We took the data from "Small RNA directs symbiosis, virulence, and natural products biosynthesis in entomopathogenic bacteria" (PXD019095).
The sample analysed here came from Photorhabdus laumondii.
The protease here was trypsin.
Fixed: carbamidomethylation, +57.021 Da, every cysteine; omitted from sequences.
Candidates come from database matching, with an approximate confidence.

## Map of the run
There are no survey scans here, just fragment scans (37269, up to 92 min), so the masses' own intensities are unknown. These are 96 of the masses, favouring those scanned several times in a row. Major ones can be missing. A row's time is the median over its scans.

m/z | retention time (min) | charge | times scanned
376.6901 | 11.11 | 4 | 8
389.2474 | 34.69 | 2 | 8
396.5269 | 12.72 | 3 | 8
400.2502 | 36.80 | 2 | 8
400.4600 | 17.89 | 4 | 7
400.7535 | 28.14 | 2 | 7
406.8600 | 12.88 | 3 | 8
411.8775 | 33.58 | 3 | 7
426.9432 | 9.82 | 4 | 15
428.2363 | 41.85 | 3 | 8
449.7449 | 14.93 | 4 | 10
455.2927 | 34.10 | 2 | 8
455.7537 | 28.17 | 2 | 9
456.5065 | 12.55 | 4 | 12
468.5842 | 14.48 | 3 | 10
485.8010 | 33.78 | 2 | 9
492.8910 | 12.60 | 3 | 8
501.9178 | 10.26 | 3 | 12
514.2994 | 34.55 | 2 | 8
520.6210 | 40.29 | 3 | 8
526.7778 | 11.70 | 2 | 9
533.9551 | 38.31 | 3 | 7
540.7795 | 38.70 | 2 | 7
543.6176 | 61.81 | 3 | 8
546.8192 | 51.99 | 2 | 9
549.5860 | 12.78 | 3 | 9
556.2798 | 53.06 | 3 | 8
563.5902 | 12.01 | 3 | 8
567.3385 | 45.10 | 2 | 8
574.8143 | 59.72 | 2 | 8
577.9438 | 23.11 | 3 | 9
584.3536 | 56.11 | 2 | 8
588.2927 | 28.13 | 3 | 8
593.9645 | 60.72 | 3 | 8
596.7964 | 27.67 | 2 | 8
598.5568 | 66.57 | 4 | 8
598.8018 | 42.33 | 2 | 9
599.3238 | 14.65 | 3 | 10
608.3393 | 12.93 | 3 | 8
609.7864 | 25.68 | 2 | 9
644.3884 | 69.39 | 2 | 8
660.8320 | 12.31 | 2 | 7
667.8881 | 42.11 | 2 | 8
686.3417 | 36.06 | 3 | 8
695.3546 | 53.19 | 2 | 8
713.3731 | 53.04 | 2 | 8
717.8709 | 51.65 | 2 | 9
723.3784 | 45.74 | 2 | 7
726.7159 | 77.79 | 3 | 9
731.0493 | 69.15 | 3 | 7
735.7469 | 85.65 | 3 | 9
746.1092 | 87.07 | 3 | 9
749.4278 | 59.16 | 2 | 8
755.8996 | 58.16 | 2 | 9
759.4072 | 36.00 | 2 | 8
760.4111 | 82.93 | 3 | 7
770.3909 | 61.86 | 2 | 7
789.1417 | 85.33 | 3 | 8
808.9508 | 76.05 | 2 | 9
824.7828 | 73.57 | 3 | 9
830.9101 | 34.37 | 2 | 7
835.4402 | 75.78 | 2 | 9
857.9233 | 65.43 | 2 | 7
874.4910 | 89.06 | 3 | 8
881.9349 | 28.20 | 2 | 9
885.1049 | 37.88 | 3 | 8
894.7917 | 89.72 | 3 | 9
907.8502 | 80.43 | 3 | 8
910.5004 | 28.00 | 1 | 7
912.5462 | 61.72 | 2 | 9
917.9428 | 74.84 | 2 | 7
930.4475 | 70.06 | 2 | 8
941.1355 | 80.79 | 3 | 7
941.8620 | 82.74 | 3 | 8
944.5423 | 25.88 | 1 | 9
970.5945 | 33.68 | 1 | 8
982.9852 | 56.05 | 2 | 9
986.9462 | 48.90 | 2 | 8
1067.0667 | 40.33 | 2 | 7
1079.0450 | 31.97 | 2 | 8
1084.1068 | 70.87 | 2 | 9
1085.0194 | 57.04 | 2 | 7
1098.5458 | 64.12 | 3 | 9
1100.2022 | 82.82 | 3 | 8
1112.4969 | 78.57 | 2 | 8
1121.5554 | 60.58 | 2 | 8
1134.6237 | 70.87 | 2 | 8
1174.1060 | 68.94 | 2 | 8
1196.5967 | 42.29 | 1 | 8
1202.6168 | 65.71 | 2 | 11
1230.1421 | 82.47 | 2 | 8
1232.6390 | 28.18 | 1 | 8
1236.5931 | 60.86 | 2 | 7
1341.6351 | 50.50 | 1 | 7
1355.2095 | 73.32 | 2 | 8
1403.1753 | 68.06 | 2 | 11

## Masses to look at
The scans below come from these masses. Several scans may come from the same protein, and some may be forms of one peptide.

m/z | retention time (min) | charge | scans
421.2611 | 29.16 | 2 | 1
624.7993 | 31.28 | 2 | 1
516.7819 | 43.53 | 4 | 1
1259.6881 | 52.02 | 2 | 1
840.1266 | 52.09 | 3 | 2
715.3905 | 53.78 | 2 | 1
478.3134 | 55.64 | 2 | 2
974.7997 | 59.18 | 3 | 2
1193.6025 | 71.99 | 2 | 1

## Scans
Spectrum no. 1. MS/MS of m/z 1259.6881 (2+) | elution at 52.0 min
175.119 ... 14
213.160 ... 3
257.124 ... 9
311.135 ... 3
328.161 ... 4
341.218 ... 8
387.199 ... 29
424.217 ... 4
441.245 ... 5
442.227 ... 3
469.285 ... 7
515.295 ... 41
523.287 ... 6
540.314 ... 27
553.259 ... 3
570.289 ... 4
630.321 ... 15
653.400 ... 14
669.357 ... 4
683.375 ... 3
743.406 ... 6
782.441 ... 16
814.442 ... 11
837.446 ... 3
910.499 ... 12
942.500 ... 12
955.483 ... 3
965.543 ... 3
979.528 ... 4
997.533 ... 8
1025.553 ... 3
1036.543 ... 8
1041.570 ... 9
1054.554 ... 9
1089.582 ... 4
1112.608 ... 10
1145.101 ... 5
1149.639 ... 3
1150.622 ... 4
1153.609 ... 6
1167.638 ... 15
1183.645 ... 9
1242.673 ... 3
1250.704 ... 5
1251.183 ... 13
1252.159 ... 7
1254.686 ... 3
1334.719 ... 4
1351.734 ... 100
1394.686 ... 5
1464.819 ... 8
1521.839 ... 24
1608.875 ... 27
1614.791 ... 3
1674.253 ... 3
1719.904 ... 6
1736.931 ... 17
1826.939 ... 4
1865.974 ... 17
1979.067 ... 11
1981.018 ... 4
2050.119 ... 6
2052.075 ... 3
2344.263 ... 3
Ion assignments:
m/z 175.119: y1
m/z 387.199: y3
m/z 515.295: y4
m/z 630.321: y5
m/z 743.406: y6
m/z 814.442: y7
m/z 942.500: y8
m/z 1041.570: y9
m/z 1112.608: y10
m/z 1183.645: y11
m/z 1254.686: y12
m/z 1351.734: y13
m/z 1464.819: y14
m/z 1521.839: y15
m/z 1608.875: y16
m/z 1736.931: y17
m/z 1865.974: y18
m/z 1979.067: y19
m/z 1025.553: y20²⁺
m/z 1089.582: y21²⁺
m/z 1153.609: y22²⁺
m/z 213.160: b2
m/z 341.218: b3
m/z 540.314: b5
m/z 653.400: b6
m/z 782.441: b7
m/z 910.499: b8
m/z 997.533: b9
m/z 1054.554: b10
m/z 1167.638: b11
m/z 2344.263: b23
m/z 1334.719: y13-NH3
m/z 1719.904: y17-NH3
m/z 1145.101: y22-NH3²⁺
m/z 523.287: b5-NH3
m/z 979.528: b9-H2O
m/z 1036.543: b10-H2O
m/z 1150.622: b11-NH3
m/z 1251.183: precursor-NH3²⁺
m/z 257.124: internal QQ
m/z 328.161: internal QQA
m/z 441.245: internal IQQA
m/z 442.227: internal QALE
Potential peptides: {"VIQQALEQSGLPAAAVQAIDKPDR": 0.99}
From: Gamma-glutamyl phosphate reductase (proA, Q7N7B1)

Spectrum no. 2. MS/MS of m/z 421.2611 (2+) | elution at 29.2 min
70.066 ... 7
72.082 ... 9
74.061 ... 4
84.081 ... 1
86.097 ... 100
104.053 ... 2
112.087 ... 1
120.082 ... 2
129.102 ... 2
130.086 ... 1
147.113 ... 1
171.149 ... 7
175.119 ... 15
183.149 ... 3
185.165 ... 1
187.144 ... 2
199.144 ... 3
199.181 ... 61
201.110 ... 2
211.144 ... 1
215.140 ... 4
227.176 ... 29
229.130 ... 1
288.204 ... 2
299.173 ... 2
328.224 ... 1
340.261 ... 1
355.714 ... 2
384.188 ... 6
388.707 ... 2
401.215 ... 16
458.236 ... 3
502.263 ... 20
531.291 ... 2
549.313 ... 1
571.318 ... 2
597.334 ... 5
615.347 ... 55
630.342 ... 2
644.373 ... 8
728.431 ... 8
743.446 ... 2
Ion assignments:
m/z 175.119: y1
m/z 401.215: y3
m/z 502.263: y4
m/z 615.347: y5
m/z 728.431: y6
m/z 227.176: b2
m/z 340.261: b3
m/z 384.188: y3-NH3
m/z 597.334: y5-H2O
m/z 299.173: y5-H2O²⁺
m/z 355.714: y6-H2O²⁺
m/z 199.181: a2
m/z 187.144: internal LT-CO
m/z 215.140: internal LT
m/z 328.224: internal LLT
m/z 70.066: immonium P
m/z 74.061: immonium T
m/z 86.097: immonium L/I
m/z 112.087: immonium R-NH3
Potential peptides: {"LLLTPER": 0.99}
From: Gamma-glutamyl phosphate reductase (proA, Q7N7B1)

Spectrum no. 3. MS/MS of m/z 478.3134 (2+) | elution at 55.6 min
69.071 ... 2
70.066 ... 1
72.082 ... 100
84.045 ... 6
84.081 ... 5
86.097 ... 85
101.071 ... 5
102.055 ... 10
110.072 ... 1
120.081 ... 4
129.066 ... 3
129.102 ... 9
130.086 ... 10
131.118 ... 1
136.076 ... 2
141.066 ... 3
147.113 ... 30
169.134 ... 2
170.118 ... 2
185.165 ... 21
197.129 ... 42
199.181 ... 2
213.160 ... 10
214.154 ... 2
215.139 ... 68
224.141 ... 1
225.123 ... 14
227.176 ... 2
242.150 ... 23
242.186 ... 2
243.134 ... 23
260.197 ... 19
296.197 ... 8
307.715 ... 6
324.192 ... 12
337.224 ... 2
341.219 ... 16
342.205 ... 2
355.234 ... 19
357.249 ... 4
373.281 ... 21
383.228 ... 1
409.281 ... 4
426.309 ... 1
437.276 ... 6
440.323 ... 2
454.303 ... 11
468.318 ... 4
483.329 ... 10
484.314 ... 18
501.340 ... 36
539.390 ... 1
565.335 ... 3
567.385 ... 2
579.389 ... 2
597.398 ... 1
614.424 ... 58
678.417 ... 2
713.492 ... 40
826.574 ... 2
Ion assignments:
m/z 147.113: y1
m/z 260.197: y2
m/z 373.281: y3
m/z 501.340: y4
m/z 614.424: y5
m/z 307.715: y5²⁺
m/z 713.492: y6
m/z 357.249: y6²⁺
m/z 826.574: y7
m/z 243.134: b2
m/z 342.205: b3
m/z 129.102: y1-H2O
m/z 130.086: y1-NH3
m/z 242.186: y2-H2O
m/z 483.329: y4-H2O
m/z 484.314: y4-NH3
m/z 597.398: y5-NH3
m/z 225.123: b2-H2O
m/z 324.192: b3-H2O
m/z 437.276: b4-H2O
m/z 565.335: b5-H2O
m/z 678.417: b6-H2O
m/z 102.055: a1
m/z 215.139: a2
m/z 185.165: internal LV-CO
m/z 199.181: internal LL-CO
m/z 213.160: internal LV
m/z 214.154: internal IQ-CO
m/z 227.176: internal LL
m/z 242.150: internal IQ
m/z 341.219: internal VIQ
m/z 355.234: internal IQL
m/z 454.303: internal LVIQ
m/z 468.318: internal IQLL
m/z 72.082: immonium V
m/z 84.045: immonium E-H2O
m/z 84.081: immonium K-NH3
m/z 86.097: immonium L/I
m/z 101.071: immonium Q
Potential peptides: {"ELVIQLLK": 0.99}
From: Gamma-glutamyl phosphate reductase (proA, Q7N7B1)

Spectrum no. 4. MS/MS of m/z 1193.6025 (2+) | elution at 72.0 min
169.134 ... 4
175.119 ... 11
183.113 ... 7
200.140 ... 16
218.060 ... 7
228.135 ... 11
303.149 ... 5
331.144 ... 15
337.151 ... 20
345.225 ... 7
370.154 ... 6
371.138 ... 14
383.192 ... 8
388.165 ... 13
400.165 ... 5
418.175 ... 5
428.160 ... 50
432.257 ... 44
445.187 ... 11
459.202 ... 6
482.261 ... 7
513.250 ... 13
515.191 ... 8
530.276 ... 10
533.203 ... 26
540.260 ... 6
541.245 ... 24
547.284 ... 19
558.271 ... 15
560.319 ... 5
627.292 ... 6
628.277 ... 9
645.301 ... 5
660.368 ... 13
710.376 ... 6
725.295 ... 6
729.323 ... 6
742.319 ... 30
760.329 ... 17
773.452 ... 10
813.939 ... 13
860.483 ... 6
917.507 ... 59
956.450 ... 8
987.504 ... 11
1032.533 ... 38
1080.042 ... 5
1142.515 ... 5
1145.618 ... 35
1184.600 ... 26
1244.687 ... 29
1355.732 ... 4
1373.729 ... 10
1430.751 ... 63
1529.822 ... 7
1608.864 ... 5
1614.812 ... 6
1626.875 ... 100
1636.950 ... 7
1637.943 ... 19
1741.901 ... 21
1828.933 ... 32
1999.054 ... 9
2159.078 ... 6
Ion assignments:
m/z 175.119: y1
m/z 345.225: y3
m/z 432.257: y4
m/z 547.284: y5
m/z 660.368: y6
m/z 773.452: y7
m/z 860.483: y8
m/z 917.507: y9
m/z 1032.533: y10
m/z 1145.618: y11
m/z 1244.687: y12
m/z 1373.729: y13
m/z 1430.751: y14
m/z 1529.822: y15
m/z 1626.875: y16
m/z 813.939: y16²⁺
m/z 1741.901: y17
m/z 1828.933: y18
m/z 1999.054: y20
m/z 2159.078: y21
m/z 1080.042: y21²⁺
m/z 228.135: b2
m/z 388.165: b3
m/z 445.187: b4
m/z 558.271: b5
m/z 645.301: b6
m/z 760.329: b7
m/z 956.450: b9
m/z 1142.515: b11
m/z 1608.864: y16-H2O
m/z 370.154: b3-H2O
m/z 371.138: b3-NH3
m/z 428.160: b4-NH3
m/z 540.260: b5-H2O
m/z 541.245: b5-NH3
m/z 627.292: b6-H2O
m/z 628.277: b6-NH3
m/z 742.319: b7-H2O
m/z 200.140: a2
m/z 530.276: a5
m/z 1184.600: precursor-H2O²⁺
m/z 218.060: internal CG
m/z 331.144: internal CGL
m/z 383.192: internal PVGE
m/z 418.175: internal CGLS
m/z 482.261: internal PVGEV
Potential peptides: {"QVCGLSDPVGEVIDGSLLDSGLR": 0.99}
From: Gamma-glutamyl phosphate reductase (proA, Q7N7B1)

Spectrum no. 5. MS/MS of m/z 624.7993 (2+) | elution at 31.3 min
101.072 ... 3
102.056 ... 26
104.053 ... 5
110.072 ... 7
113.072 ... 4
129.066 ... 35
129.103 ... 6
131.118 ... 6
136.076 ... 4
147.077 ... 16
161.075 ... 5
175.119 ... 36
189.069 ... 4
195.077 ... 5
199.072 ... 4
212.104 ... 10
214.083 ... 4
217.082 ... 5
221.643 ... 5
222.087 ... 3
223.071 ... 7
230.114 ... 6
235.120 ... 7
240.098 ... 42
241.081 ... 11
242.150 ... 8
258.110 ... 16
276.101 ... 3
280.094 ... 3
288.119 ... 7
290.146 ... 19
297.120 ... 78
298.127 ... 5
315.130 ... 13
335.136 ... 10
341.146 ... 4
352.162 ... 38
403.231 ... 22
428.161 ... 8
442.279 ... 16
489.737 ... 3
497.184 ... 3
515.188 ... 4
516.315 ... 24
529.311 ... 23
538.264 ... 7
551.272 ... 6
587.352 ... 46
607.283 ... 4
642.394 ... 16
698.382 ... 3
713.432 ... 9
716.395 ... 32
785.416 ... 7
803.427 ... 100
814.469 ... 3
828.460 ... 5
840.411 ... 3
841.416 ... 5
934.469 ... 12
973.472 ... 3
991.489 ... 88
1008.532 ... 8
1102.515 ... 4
Ion assignments:
m/z 175.119: y1
m/z 290.146: y2
m/z 403.231: y3
m/z 516.315: y4
m/z 587.352: y5
m/z 716.395: y6
m/z 803.427: y7
m/z 934.469: y8
m/z 991.489: y9
m/z 258.110: b2
m/z 315.130: b3
m/z 698.382: y6-H2O
m/z 785.416: y7-H2O
m/z 973.472: y9-H2O
m/z 1102.515: y10-NH3
m/z 551.272: y10-H2O²⁺
m/z 240.098: b2-H2O
m/z 241.081: b2-NH3
m/z 297.120: b3-H2O
m/z 428.161: b4-H2O
m/z 515.188: b5-H2O
m/z 102.056: a1
m/z 230.114: a2
m/z 161.075: internal GM-CO
m/z 189.069: internal GM
m/z 199.072: internal SE-H2O
m/z 217.082: internal SE
m/z 276.101: internal GMS
m/z 288.119: internal SEA
m/z 101.072: immonium Q
m/z 104.053: immonium M
m/z 298.127: b3-H2O+i
Potential peptides: {"EQGMSEALLDR": 0.99}
From: Gamma-glutamyl phosphate reductase (proA, Q7N7B1)
Likely co-fragmented peptide: QTAGLDEESNDALSPAVR [z=3] - y4 442.279, y5 529.311, y6 642.394, y7 713.432, y8 828.460

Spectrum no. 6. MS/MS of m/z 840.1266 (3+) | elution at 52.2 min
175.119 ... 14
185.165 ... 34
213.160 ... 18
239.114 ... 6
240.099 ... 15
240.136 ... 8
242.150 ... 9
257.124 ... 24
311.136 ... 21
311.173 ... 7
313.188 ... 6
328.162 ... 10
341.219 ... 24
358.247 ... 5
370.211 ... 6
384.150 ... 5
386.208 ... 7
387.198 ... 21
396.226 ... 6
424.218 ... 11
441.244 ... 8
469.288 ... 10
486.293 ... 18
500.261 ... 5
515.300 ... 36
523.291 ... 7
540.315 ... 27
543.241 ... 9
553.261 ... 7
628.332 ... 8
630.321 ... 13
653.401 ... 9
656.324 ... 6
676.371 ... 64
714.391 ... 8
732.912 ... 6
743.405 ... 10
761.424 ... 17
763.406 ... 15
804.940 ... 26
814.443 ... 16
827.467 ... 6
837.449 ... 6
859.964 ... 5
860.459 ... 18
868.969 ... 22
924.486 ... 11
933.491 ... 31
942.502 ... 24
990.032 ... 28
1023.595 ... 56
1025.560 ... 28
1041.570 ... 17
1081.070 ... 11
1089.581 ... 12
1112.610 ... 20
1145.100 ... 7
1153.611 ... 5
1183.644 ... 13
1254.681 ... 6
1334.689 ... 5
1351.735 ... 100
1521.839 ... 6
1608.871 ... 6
Same neutral mass as scan 1, in a different charge state and at about the same time. Shared peaks include that scan's y11, y12, y13, y15, y16, y20²⁺, y21²⁺ and y22²⁺.
Ion assignments:
m/z 175.119: y1
m/z 387.198: y3
m/z 630.321: y5
m/z 743.405: y6
m/z 814.443: y7
m/z 942.502: y8
m/z 1041.570: y9
m/z 1112.610: y10
m/z 1183.644: y11
m/z 1254.681: y12
m/z 1351.735: y13
m/z 676.371: y13²⁺
m/z 732.912: y14²⁺
m/z 1521.839: y15
m/z 761.424: y15²⁺
m/z 1608.871: y16
m/z 804.940: y16²⁺
m/z 868.969: y17²⁺
m/z 933.491: y18²⁺
m/z 990.032: y19²⁺
m/z 1025.560: y20²⁺
m/z 1089.581: y21²⁺
m/z 1153.611: y22²⁺
m/z 213.160: b2
m/z 341.219: b3
m/z 540.315: b5
m/z 653.401: b6
m/z 924.486: y8-H2O
m/z 859.964: y17-H2O²⁺
m/z 860.459: y17-NH3²⁺
m/z 1081.070: y21-NH3²⁺
m/z 1145.100: y22-NH3²⁺
m/z 523.291: b5-NH3
m/z 185.165: a2
m/z 240.136: internal PAA
m/z 242.150: internal IQ
m/z 257.124: internal QQ
m/z 311.173: internal PAAA
m/z 313.188: internal QAL
m/z 328.162: internal QQA
m/z 370.211: internal IQQ
m/z 386.208: internal QSGL
m/z 441.244: internal IQQA
Potential peptides: {"VIQQALEQSGLPAAAVQAIDKPDR": 0.99}
From: Gamma-glutamyl phosphate reductase (proA, Q7N7B1)

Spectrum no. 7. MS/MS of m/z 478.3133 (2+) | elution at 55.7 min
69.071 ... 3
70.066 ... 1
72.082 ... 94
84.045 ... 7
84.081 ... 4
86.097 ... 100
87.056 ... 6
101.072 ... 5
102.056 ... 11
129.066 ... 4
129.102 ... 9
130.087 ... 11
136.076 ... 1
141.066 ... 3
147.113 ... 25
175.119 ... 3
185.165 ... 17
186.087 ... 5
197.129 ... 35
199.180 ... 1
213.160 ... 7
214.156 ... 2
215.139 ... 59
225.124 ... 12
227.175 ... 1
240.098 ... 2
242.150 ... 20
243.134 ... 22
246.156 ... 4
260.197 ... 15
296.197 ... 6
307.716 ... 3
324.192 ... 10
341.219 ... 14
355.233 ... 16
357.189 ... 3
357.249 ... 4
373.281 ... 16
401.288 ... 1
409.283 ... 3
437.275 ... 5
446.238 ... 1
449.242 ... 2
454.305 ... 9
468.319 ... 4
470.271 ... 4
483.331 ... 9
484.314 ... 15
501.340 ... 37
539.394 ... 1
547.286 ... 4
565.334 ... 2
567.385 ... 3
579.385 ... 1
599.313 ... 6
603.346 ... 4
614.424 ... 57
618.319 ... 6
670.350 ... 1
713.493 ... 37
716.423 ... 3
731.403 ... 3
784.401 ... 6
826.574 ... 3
The same precursor as scan 3 and at about the same time. Recurring here: scan 3's y2, y3, y4, y5, y5²⁺, y6, y6²⁺ and y7.
Ion assignments:
m/z 147.113: y1
m/z 260.197: y2
m/z 373.281: y3
m/z 501.340: y4
m/z 614.424: y5
m/z 307.716: y5²⁺
m/z 713.493: y6
m/z 357.249: y6²⁺
m/z 826.574: y7
m/z 243.134: b2
m/z 129.102: y1-H2O
m/z 130.087: y1-NH3
m/z 483.331: y4-H2O
m/z 484.314: y4-NH3
m/z 225.124: b2-H2O
m/z 324.192: b3-H2O
m/z 437.275: b4-H2O
m/z 565.334: b5-H2O
m/z 102.056: a1
m/z 215.139: a2
m/z 185.165: internal LV-CO
m/z 199.180: internal LL-CO
m/z 213.160: internal LV
m/z 214.156: internal IQ-CO
m/z 227.175: internal LL
m/z 242.150: internal IQ
m/z 341.219: internal VIQ
m/z 355.233: internal IQL
m/z 454.305: internal LVIQ
m/z 468.319: internal IQLL
m/z 72.082: immonium V
m/z 84.045: immonium E-H2O
m/z 84.081: immonium K-NH3
m/z 86.097: immonium L/I
m/z 101.072: immonium Q
Potential peptides: {"ELVIQLLK": 0.99}
From: Gamma-glutamyl phosphate reductase (proA, Q7N7B1)

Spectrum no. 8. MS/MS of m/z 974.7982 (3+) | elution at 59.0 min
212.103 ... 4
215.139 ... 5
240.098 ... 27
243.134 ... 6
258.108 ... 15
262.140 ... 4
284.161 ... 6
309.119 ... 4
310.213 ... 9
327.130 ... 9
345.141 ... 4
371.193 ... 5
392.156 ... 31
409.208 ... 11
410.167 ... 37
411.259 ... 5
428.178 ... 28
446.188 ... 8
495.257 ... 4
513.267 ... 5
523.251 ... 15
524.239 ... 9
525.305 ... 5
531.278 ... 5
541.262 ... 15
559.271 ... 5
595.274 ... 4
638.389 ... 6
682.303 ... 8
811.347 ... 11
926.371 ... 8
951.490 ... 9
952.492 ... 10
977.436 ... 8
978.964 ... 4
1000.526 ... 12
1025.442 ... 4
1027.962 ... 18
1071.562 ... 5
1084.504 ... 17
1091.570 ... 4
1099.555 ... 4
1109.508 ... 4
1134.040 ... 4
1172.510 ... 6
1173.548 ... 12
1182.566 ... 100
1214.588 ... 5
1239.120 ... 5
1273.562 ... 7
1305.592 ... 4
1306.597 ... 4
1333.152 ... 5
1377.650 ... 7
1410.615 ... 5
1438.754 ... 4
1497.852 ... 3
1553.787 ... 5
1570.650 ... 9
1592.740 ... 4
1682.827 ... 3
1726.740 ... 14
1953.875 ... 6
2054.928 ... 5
Ion assignments:
m/z 262.140: y2
m/z 409.208: y3
m/z 524.239: y4
m/z 595.274: y5
m/z 682.303: y6
m/z 811.347: y7
m/z 926.371: y8
m/z 1025.442: y9
m/z 1172.510: y10
m/z 1273.562: y11
m/z 1410.615: y12
m/z 1570.650: y13
m/z 1726.740: y15
m/z 1953.875: y18
m/z 977.436: y18²⁺
m/z 2054.928: y19
m/z 1027.962: y19²⁺
m/z 1084.504: y20²⁺
m/z 1134.040: y21²⁺
m/z 1182.566: y22²⁺
m/z 1239.120: y23²⁺
m/z 1333.152: y25²⁺
m/z 258.108: b2
m/z 345.141: b3
m/z 446.188: b4
m/z 559.271: b5
m/z 1173.548: y22-H2O²⁺
m/z 240.098: b2-H2O
m/z 327.130: b3-H2O
m/z 428.178: b4-H2O
m/z 541.262: b5-H2O
m/z 952.492: b9-NH3
m/z 531.278: a5
m/z 215.139: internal TI
m/z 310.213: internal IPV
m/z 411.259: internal TIPV
m/z 525.305: internal PVITGG
Potential peptides: {"EQSTIPVITGGIGVCHTFVDESADFDK": 0.99}
From: Gamma-glutamyl phosphate reductase (proA, Q7N7B1)

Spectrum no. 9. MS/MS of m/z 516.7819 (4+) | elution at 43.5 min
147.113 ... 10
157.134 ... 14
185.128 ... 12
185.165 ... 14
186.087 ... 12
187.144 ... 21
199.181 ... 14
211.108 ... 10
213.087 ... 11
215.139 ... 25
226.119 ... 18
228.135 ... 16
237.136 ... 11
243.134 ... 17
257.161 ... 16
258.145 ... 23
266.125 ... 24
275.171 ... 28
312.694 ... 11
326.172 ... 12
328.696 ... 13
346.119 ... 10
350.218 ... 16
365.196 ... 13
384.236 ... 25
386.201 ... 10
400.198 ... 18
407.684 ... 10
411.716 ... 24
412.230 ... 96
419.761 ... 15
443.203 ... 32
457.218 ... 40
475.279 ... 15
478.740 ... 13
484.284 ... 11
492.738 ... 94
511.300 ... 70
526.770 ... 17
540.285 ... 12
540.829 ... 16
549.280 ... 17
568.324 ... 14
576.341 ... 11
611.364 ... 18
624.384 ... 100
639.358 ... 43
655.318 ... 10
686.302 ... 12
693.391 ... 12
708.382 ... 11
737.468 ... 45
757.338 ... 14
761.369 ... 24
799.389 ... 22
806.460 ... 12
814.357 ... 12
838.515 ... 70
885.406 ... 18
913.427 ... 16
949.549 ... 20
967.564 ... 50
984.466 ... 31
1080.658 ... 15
Ion assignments:
m/z 147.113: y1
m/z 275.171: y2
m/z 412.230: y3
m/z 511.300: y4
m/z 624.384: y5
m/z 312.694: y5²⁺
m/z 737.468: y6
m/z 838.515: y7
m/z 419.761: y7²⁺
m/z 967.564: y8
m/z 484.284: y8²⁺
m/z 540.829: y9²⁺
m/z 576.341: y10²⁺
m/z 228.135: b2
m/z 384.236: b3
m/z 568.324: b5
m/z 639.358: b6
m/z 799.389: b7
m/z 400.198: b7²⁺
m/z 913.427: b8
m/z 457.218: b8²⁺
m/z 984.466: b9
m/z 492.738: b9²⁺
m/z 549.280: b10²⁺
m/z 257.161: y2-H2O
m/z 258.145: y2-NH3
m/z 949.549: y8-H2O
m/z 475.279: y8-H2O²⁺
m/z 211.108: b2-NH3
m/z 655.318: b12-H2O²⁺
m/z 611.364: a6
m/z 157.134: internal AL-CO
m/z 185.128: internal AL
m/z 186.087: internal NA
m/z 187.144: internal TL-CO
m/z 215.139: internal TL
m/z 237.136: internal VH
m/z 243.134: internal LE
m/z 266.125: internal HQ
m/z 346.119: internal ACN
m/z 350.218: internal LVH
m/z 365.196: internal VHQ
Potential peptides: {"VQRPSACNALETLLVHQK": 0.99}
From: Gamma-glutamyl phosphate reductase (proA, Q7N7B1)

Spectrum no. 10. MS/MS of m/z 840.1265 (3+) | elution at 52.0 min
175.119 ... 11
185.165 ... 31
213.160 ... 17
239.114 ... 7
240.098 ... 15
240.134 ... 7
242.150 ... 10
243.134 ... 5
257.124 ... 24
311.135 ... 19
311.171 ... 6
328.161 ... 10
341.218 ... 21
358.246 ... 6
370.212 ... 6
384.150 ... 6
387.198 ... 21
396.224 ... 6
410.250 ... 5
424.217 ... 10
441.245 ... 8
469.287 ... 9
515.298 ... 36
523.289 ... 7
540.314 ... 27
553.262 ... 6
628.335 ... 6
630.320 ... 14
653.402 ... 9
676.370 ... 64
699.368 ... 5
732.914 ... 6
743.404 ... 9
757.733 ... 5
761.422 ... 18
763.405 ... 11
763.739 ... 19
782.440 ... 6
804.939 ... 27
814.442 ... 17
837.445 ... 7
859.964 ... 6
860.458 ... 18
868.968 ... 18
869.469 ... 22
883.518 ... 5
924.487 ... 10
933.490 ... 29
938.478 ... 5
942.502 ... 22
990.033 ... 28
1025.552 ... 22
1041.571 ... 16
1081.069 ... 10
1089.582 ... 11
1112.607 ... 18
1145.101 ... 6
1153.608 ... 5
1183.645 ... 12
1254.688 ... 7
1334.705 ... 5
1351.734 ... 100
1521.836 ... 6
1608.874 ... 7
Same precursor as scan 6 and at about the same time. Shared peaks include scan 6's y16, y16²⁺, y17²⁺, y18²⁺, y19²⁺, y20²⁺, y21²⁺ and y22²⁺.
Ion assignments:
m/z 175.119: y1
m/z 387.198: y3
m/z 515.298: y4
m/z 630.320: y5
m/z 743.404: y6
m/z 814.442: y7
m/z 942.502: y8
m/z 1041.571: y9
m/z 1112.607: y10
m/z 1183.645: y11
m/z 1254.688: y12
m/z 1351.734: y13
m/z 676.370: y13²⁺
m/z 732.914: y14²⁺
m/z 1521.836: y15
m/z 761.422: y15²⁺
m/z 1608.874: y16
m/z 804.939: y16²⁺
m/z 868.968: y17²⁺
m/z 933.490: y18²⁺
m/z 990.033: y19²⁺
m/z 1025.552: y20²⁺
m/z 1089.582: y21²⁺
m/z 1153.608: y22²⁺
m/z 213.160: b2
m/z 341.218: b3
m/z 540.314: b5
m/z 653.402: b6
m/z 782.440: b7
m/z 924.487: y8-H2O
m/z 1334.705: y13-NH3
m/z 859.964: y17-H2O²⁺
m/z 860.458: y17-NH3²⁺
m/z 1081.069: y21-NH3²⁺
m/z 1145.101: y22-NH3²⁺
m/z 523.289: b5-NH3
m/z 185.165: a2
m/z 240.134: internal PAA
m/z 242.150: internal IQ
m/z 243.134: internal LE
m/z 257.124: internal QQ
m/z 311.171: internal PAAA
m/z 328.161: internal QQA
m/z 370.212: internal IQQ
m/z 441.245: internal IQQA
m/z 869.469: y17²⁺+i
Potential peptides: {"VIQQALEQSGLPAAAVQAIDKPDR": 0.99}
From: Gamma-glutamyl phosphate reductase (proA, Q7N7B1)

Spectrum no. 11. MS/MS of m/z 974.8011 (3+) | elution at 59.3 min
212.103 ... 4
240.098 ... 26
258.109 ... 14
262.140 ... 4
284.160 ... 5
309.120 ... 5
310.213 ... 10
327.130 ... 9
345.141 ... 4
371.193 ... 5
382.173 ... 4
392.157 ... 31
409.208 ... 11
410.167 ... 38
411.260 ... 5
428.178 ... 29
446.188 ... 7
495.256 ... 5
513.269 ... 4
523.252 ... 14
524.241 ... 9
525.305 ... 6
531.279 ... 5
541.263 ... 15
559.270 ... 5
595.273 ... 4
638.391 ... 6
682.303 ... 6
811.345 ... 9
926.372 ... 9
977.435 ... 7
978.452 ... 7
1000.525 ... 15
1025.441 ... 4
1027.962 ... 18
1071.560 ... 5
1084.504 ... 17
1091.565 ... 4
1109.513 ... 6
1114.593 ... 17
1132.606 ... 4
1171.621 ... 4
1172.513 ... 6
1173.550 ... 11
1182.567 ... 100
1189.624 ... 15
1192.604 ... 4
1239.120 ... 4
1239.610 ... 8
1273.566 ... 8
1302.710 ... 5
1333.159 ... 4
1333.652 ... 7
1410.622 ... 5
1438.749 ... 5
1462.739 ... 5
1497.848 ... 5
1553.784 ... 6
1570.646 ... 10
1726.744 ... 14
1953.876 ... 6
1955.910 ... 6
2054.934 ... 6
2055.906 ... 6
The same precursor as scan 8 and at about the same time. The peaks in common include that scan's y18, y18²⁺, y19, y19²⁺, y20²⁺, y22²⁺, y23²⁺ and y25²⁺.
Ion assignments:
m/z 262.140: y2
m/z 409.208: y3
m/z 524.241: y4
m/z 595.273: y5
m/z 682.303: y6
m/z 811.345: y7
m/z 926.372: y8
m/z 1025.441: y9
m/z 1172.513: y10
m/z 1273.566: y11
m/z 1410.622: y12
m/z 1570.646: y13
m/z 1726.744: y15
m/z 1953.876: y18
m/z 977.435: y18²⁺
m/z 2054.934: y19
m/z 1027.962: y19²⁺
m/z 1084.504: y20²⁺
m/z 1182.567: y22²⁺
m/z 1239.120: y23²⁺
m/z 1333.159: y25²⁺
m/z 258.109: b2
m/z 345.141: b3
m/z 446.188: b4
m/z 559.270: b5
m/z 1173.550: y22-H2O²⁺
m/z 240.098: b2-H2O
m/z 327.130: b3-H2O
m/z 428.178: b4-H2O
m/z 541.263: b5-H2O
m/z 531.279: a5
m/z 310.213: internal IPV
m/z 411.260: internal TIPV
m/z 525.305: internal PVITGG
m/z 1239.610: y23²⁺+i
m/z 1333.652: y25²⁺+i
m/z 2055.906: y19+i
Potential peptides: {"EQSTIPVITGGIGVCHTFVDESADFDK": 0.99}
From: Gamma-glutamyl phosphate reductase (proA, Q7N7B1)

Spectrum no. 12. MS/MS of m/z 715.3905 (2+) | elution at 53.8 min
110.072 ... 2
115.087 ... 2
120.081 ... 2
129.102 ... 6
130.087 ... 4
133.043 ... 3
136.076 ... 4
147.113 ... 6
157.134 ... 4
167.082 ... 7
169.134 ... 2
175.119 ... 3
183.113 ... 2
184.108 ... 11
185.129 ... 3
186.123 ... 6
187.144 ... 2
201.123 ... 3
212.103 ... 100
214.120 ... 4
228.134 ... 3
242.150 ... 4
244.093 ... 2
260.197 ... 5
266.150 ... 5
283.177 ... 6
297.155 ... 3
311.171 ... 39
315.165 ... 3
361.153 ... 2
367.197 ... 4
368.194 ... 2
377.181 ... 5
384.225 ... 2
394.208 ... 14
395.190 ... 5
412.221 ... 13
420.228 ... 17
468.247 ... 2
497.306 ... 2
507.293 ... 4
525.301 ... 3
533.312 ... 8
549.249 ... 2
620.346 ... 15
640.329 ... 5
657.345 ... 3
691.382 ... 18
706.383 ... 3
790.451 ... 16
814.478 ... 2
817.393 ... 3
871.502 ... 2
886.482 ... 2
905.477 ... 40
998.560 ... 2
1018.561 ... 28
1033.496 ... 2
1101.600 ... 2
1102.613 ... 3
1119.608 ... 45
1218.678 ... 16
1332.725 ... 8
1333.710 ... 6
Ion assignments:
m/z 147.113: y1
m/z 260.197: y2
m/z 420.228: y3
m/z 533.312: y4
m/z 620.346: y5
m/z 691.382: y6
m/z 790.451: y7
m/z 905.477: y8
m/z 1018.561: y9
m/z 1119.608: y10
m/z 1218.678: y11
m/z 1332.725: y12
m/z 212.103: b2
m/z 311.171: b3
m/z 412.221: b4
m/z 525.301: b5
m/z 640.329: b6
m/z 129.102: y1-H2O
m/z 130.087: y1-NH3
m/z 1101.600: y10-H2O
m/z 394.208: b4-H2O
m/z 395.190: b4-NH3
m/z 507.293: b5-H2O
m/z 184.108: a2
m/z 283.177: a3
m/z 384.225: a4
m/z 497.306: a5
m/z 706.383: precursor-H2O²⁺
m/z 183.113: internal VT-H2O
m/z 186.123: internal NV-CO
m/z 201.123: internal VT
m/z 214.120: internal NV
m/z 297.155: internal NVT-H2O
m/z 315.165: internal NVT
m/z 361.153: internal SLC
m/z 133.043: immonium C(cam)
m/z 1333.710: y12+i
Potential peptides: {"PNVTIDVASLCLK": 0.99}
From: Gamma-glutamyl phosphate reductase (proA, Q7N7B1)

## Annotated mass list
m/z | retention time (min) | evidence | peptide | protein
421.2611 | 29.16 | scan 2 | LLLTPER | proA
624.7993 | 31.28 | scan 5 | EQGMSEALLDR | proA
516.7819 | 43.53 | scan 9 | VQRPSACNALETLLVHQK | proA
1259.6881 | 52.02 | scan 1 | VIQQALEQSGLPAAAVQAIDKPDR | proA
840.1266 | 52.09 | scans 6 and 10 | VIQQALEQSGLPAAAVQAIDKPDR | proA
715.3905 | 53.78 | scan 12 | PNVTIDVASLCLK | proA
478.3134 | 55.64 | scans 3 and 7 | ELVIQLLK | proA
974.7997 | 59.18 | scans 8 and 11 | EQSTIPVITGGIGVCHTFVDESADFDK | proA
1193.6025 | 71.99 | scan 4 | QVCGLSDPVGEVIDGSLLDSGLR | proA

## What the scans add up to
- Scans 1, 2, 3, 4, 5, 6, 7, 8, 9, 10, 11 and 12: 8 peptides of Gamma-glutamyl phosphate reductase (proA, Q7N7B1). These scans cover residues 55-72, 82-104, 123-135, 158-189, 211-237 and 247-264 of its 417 residues.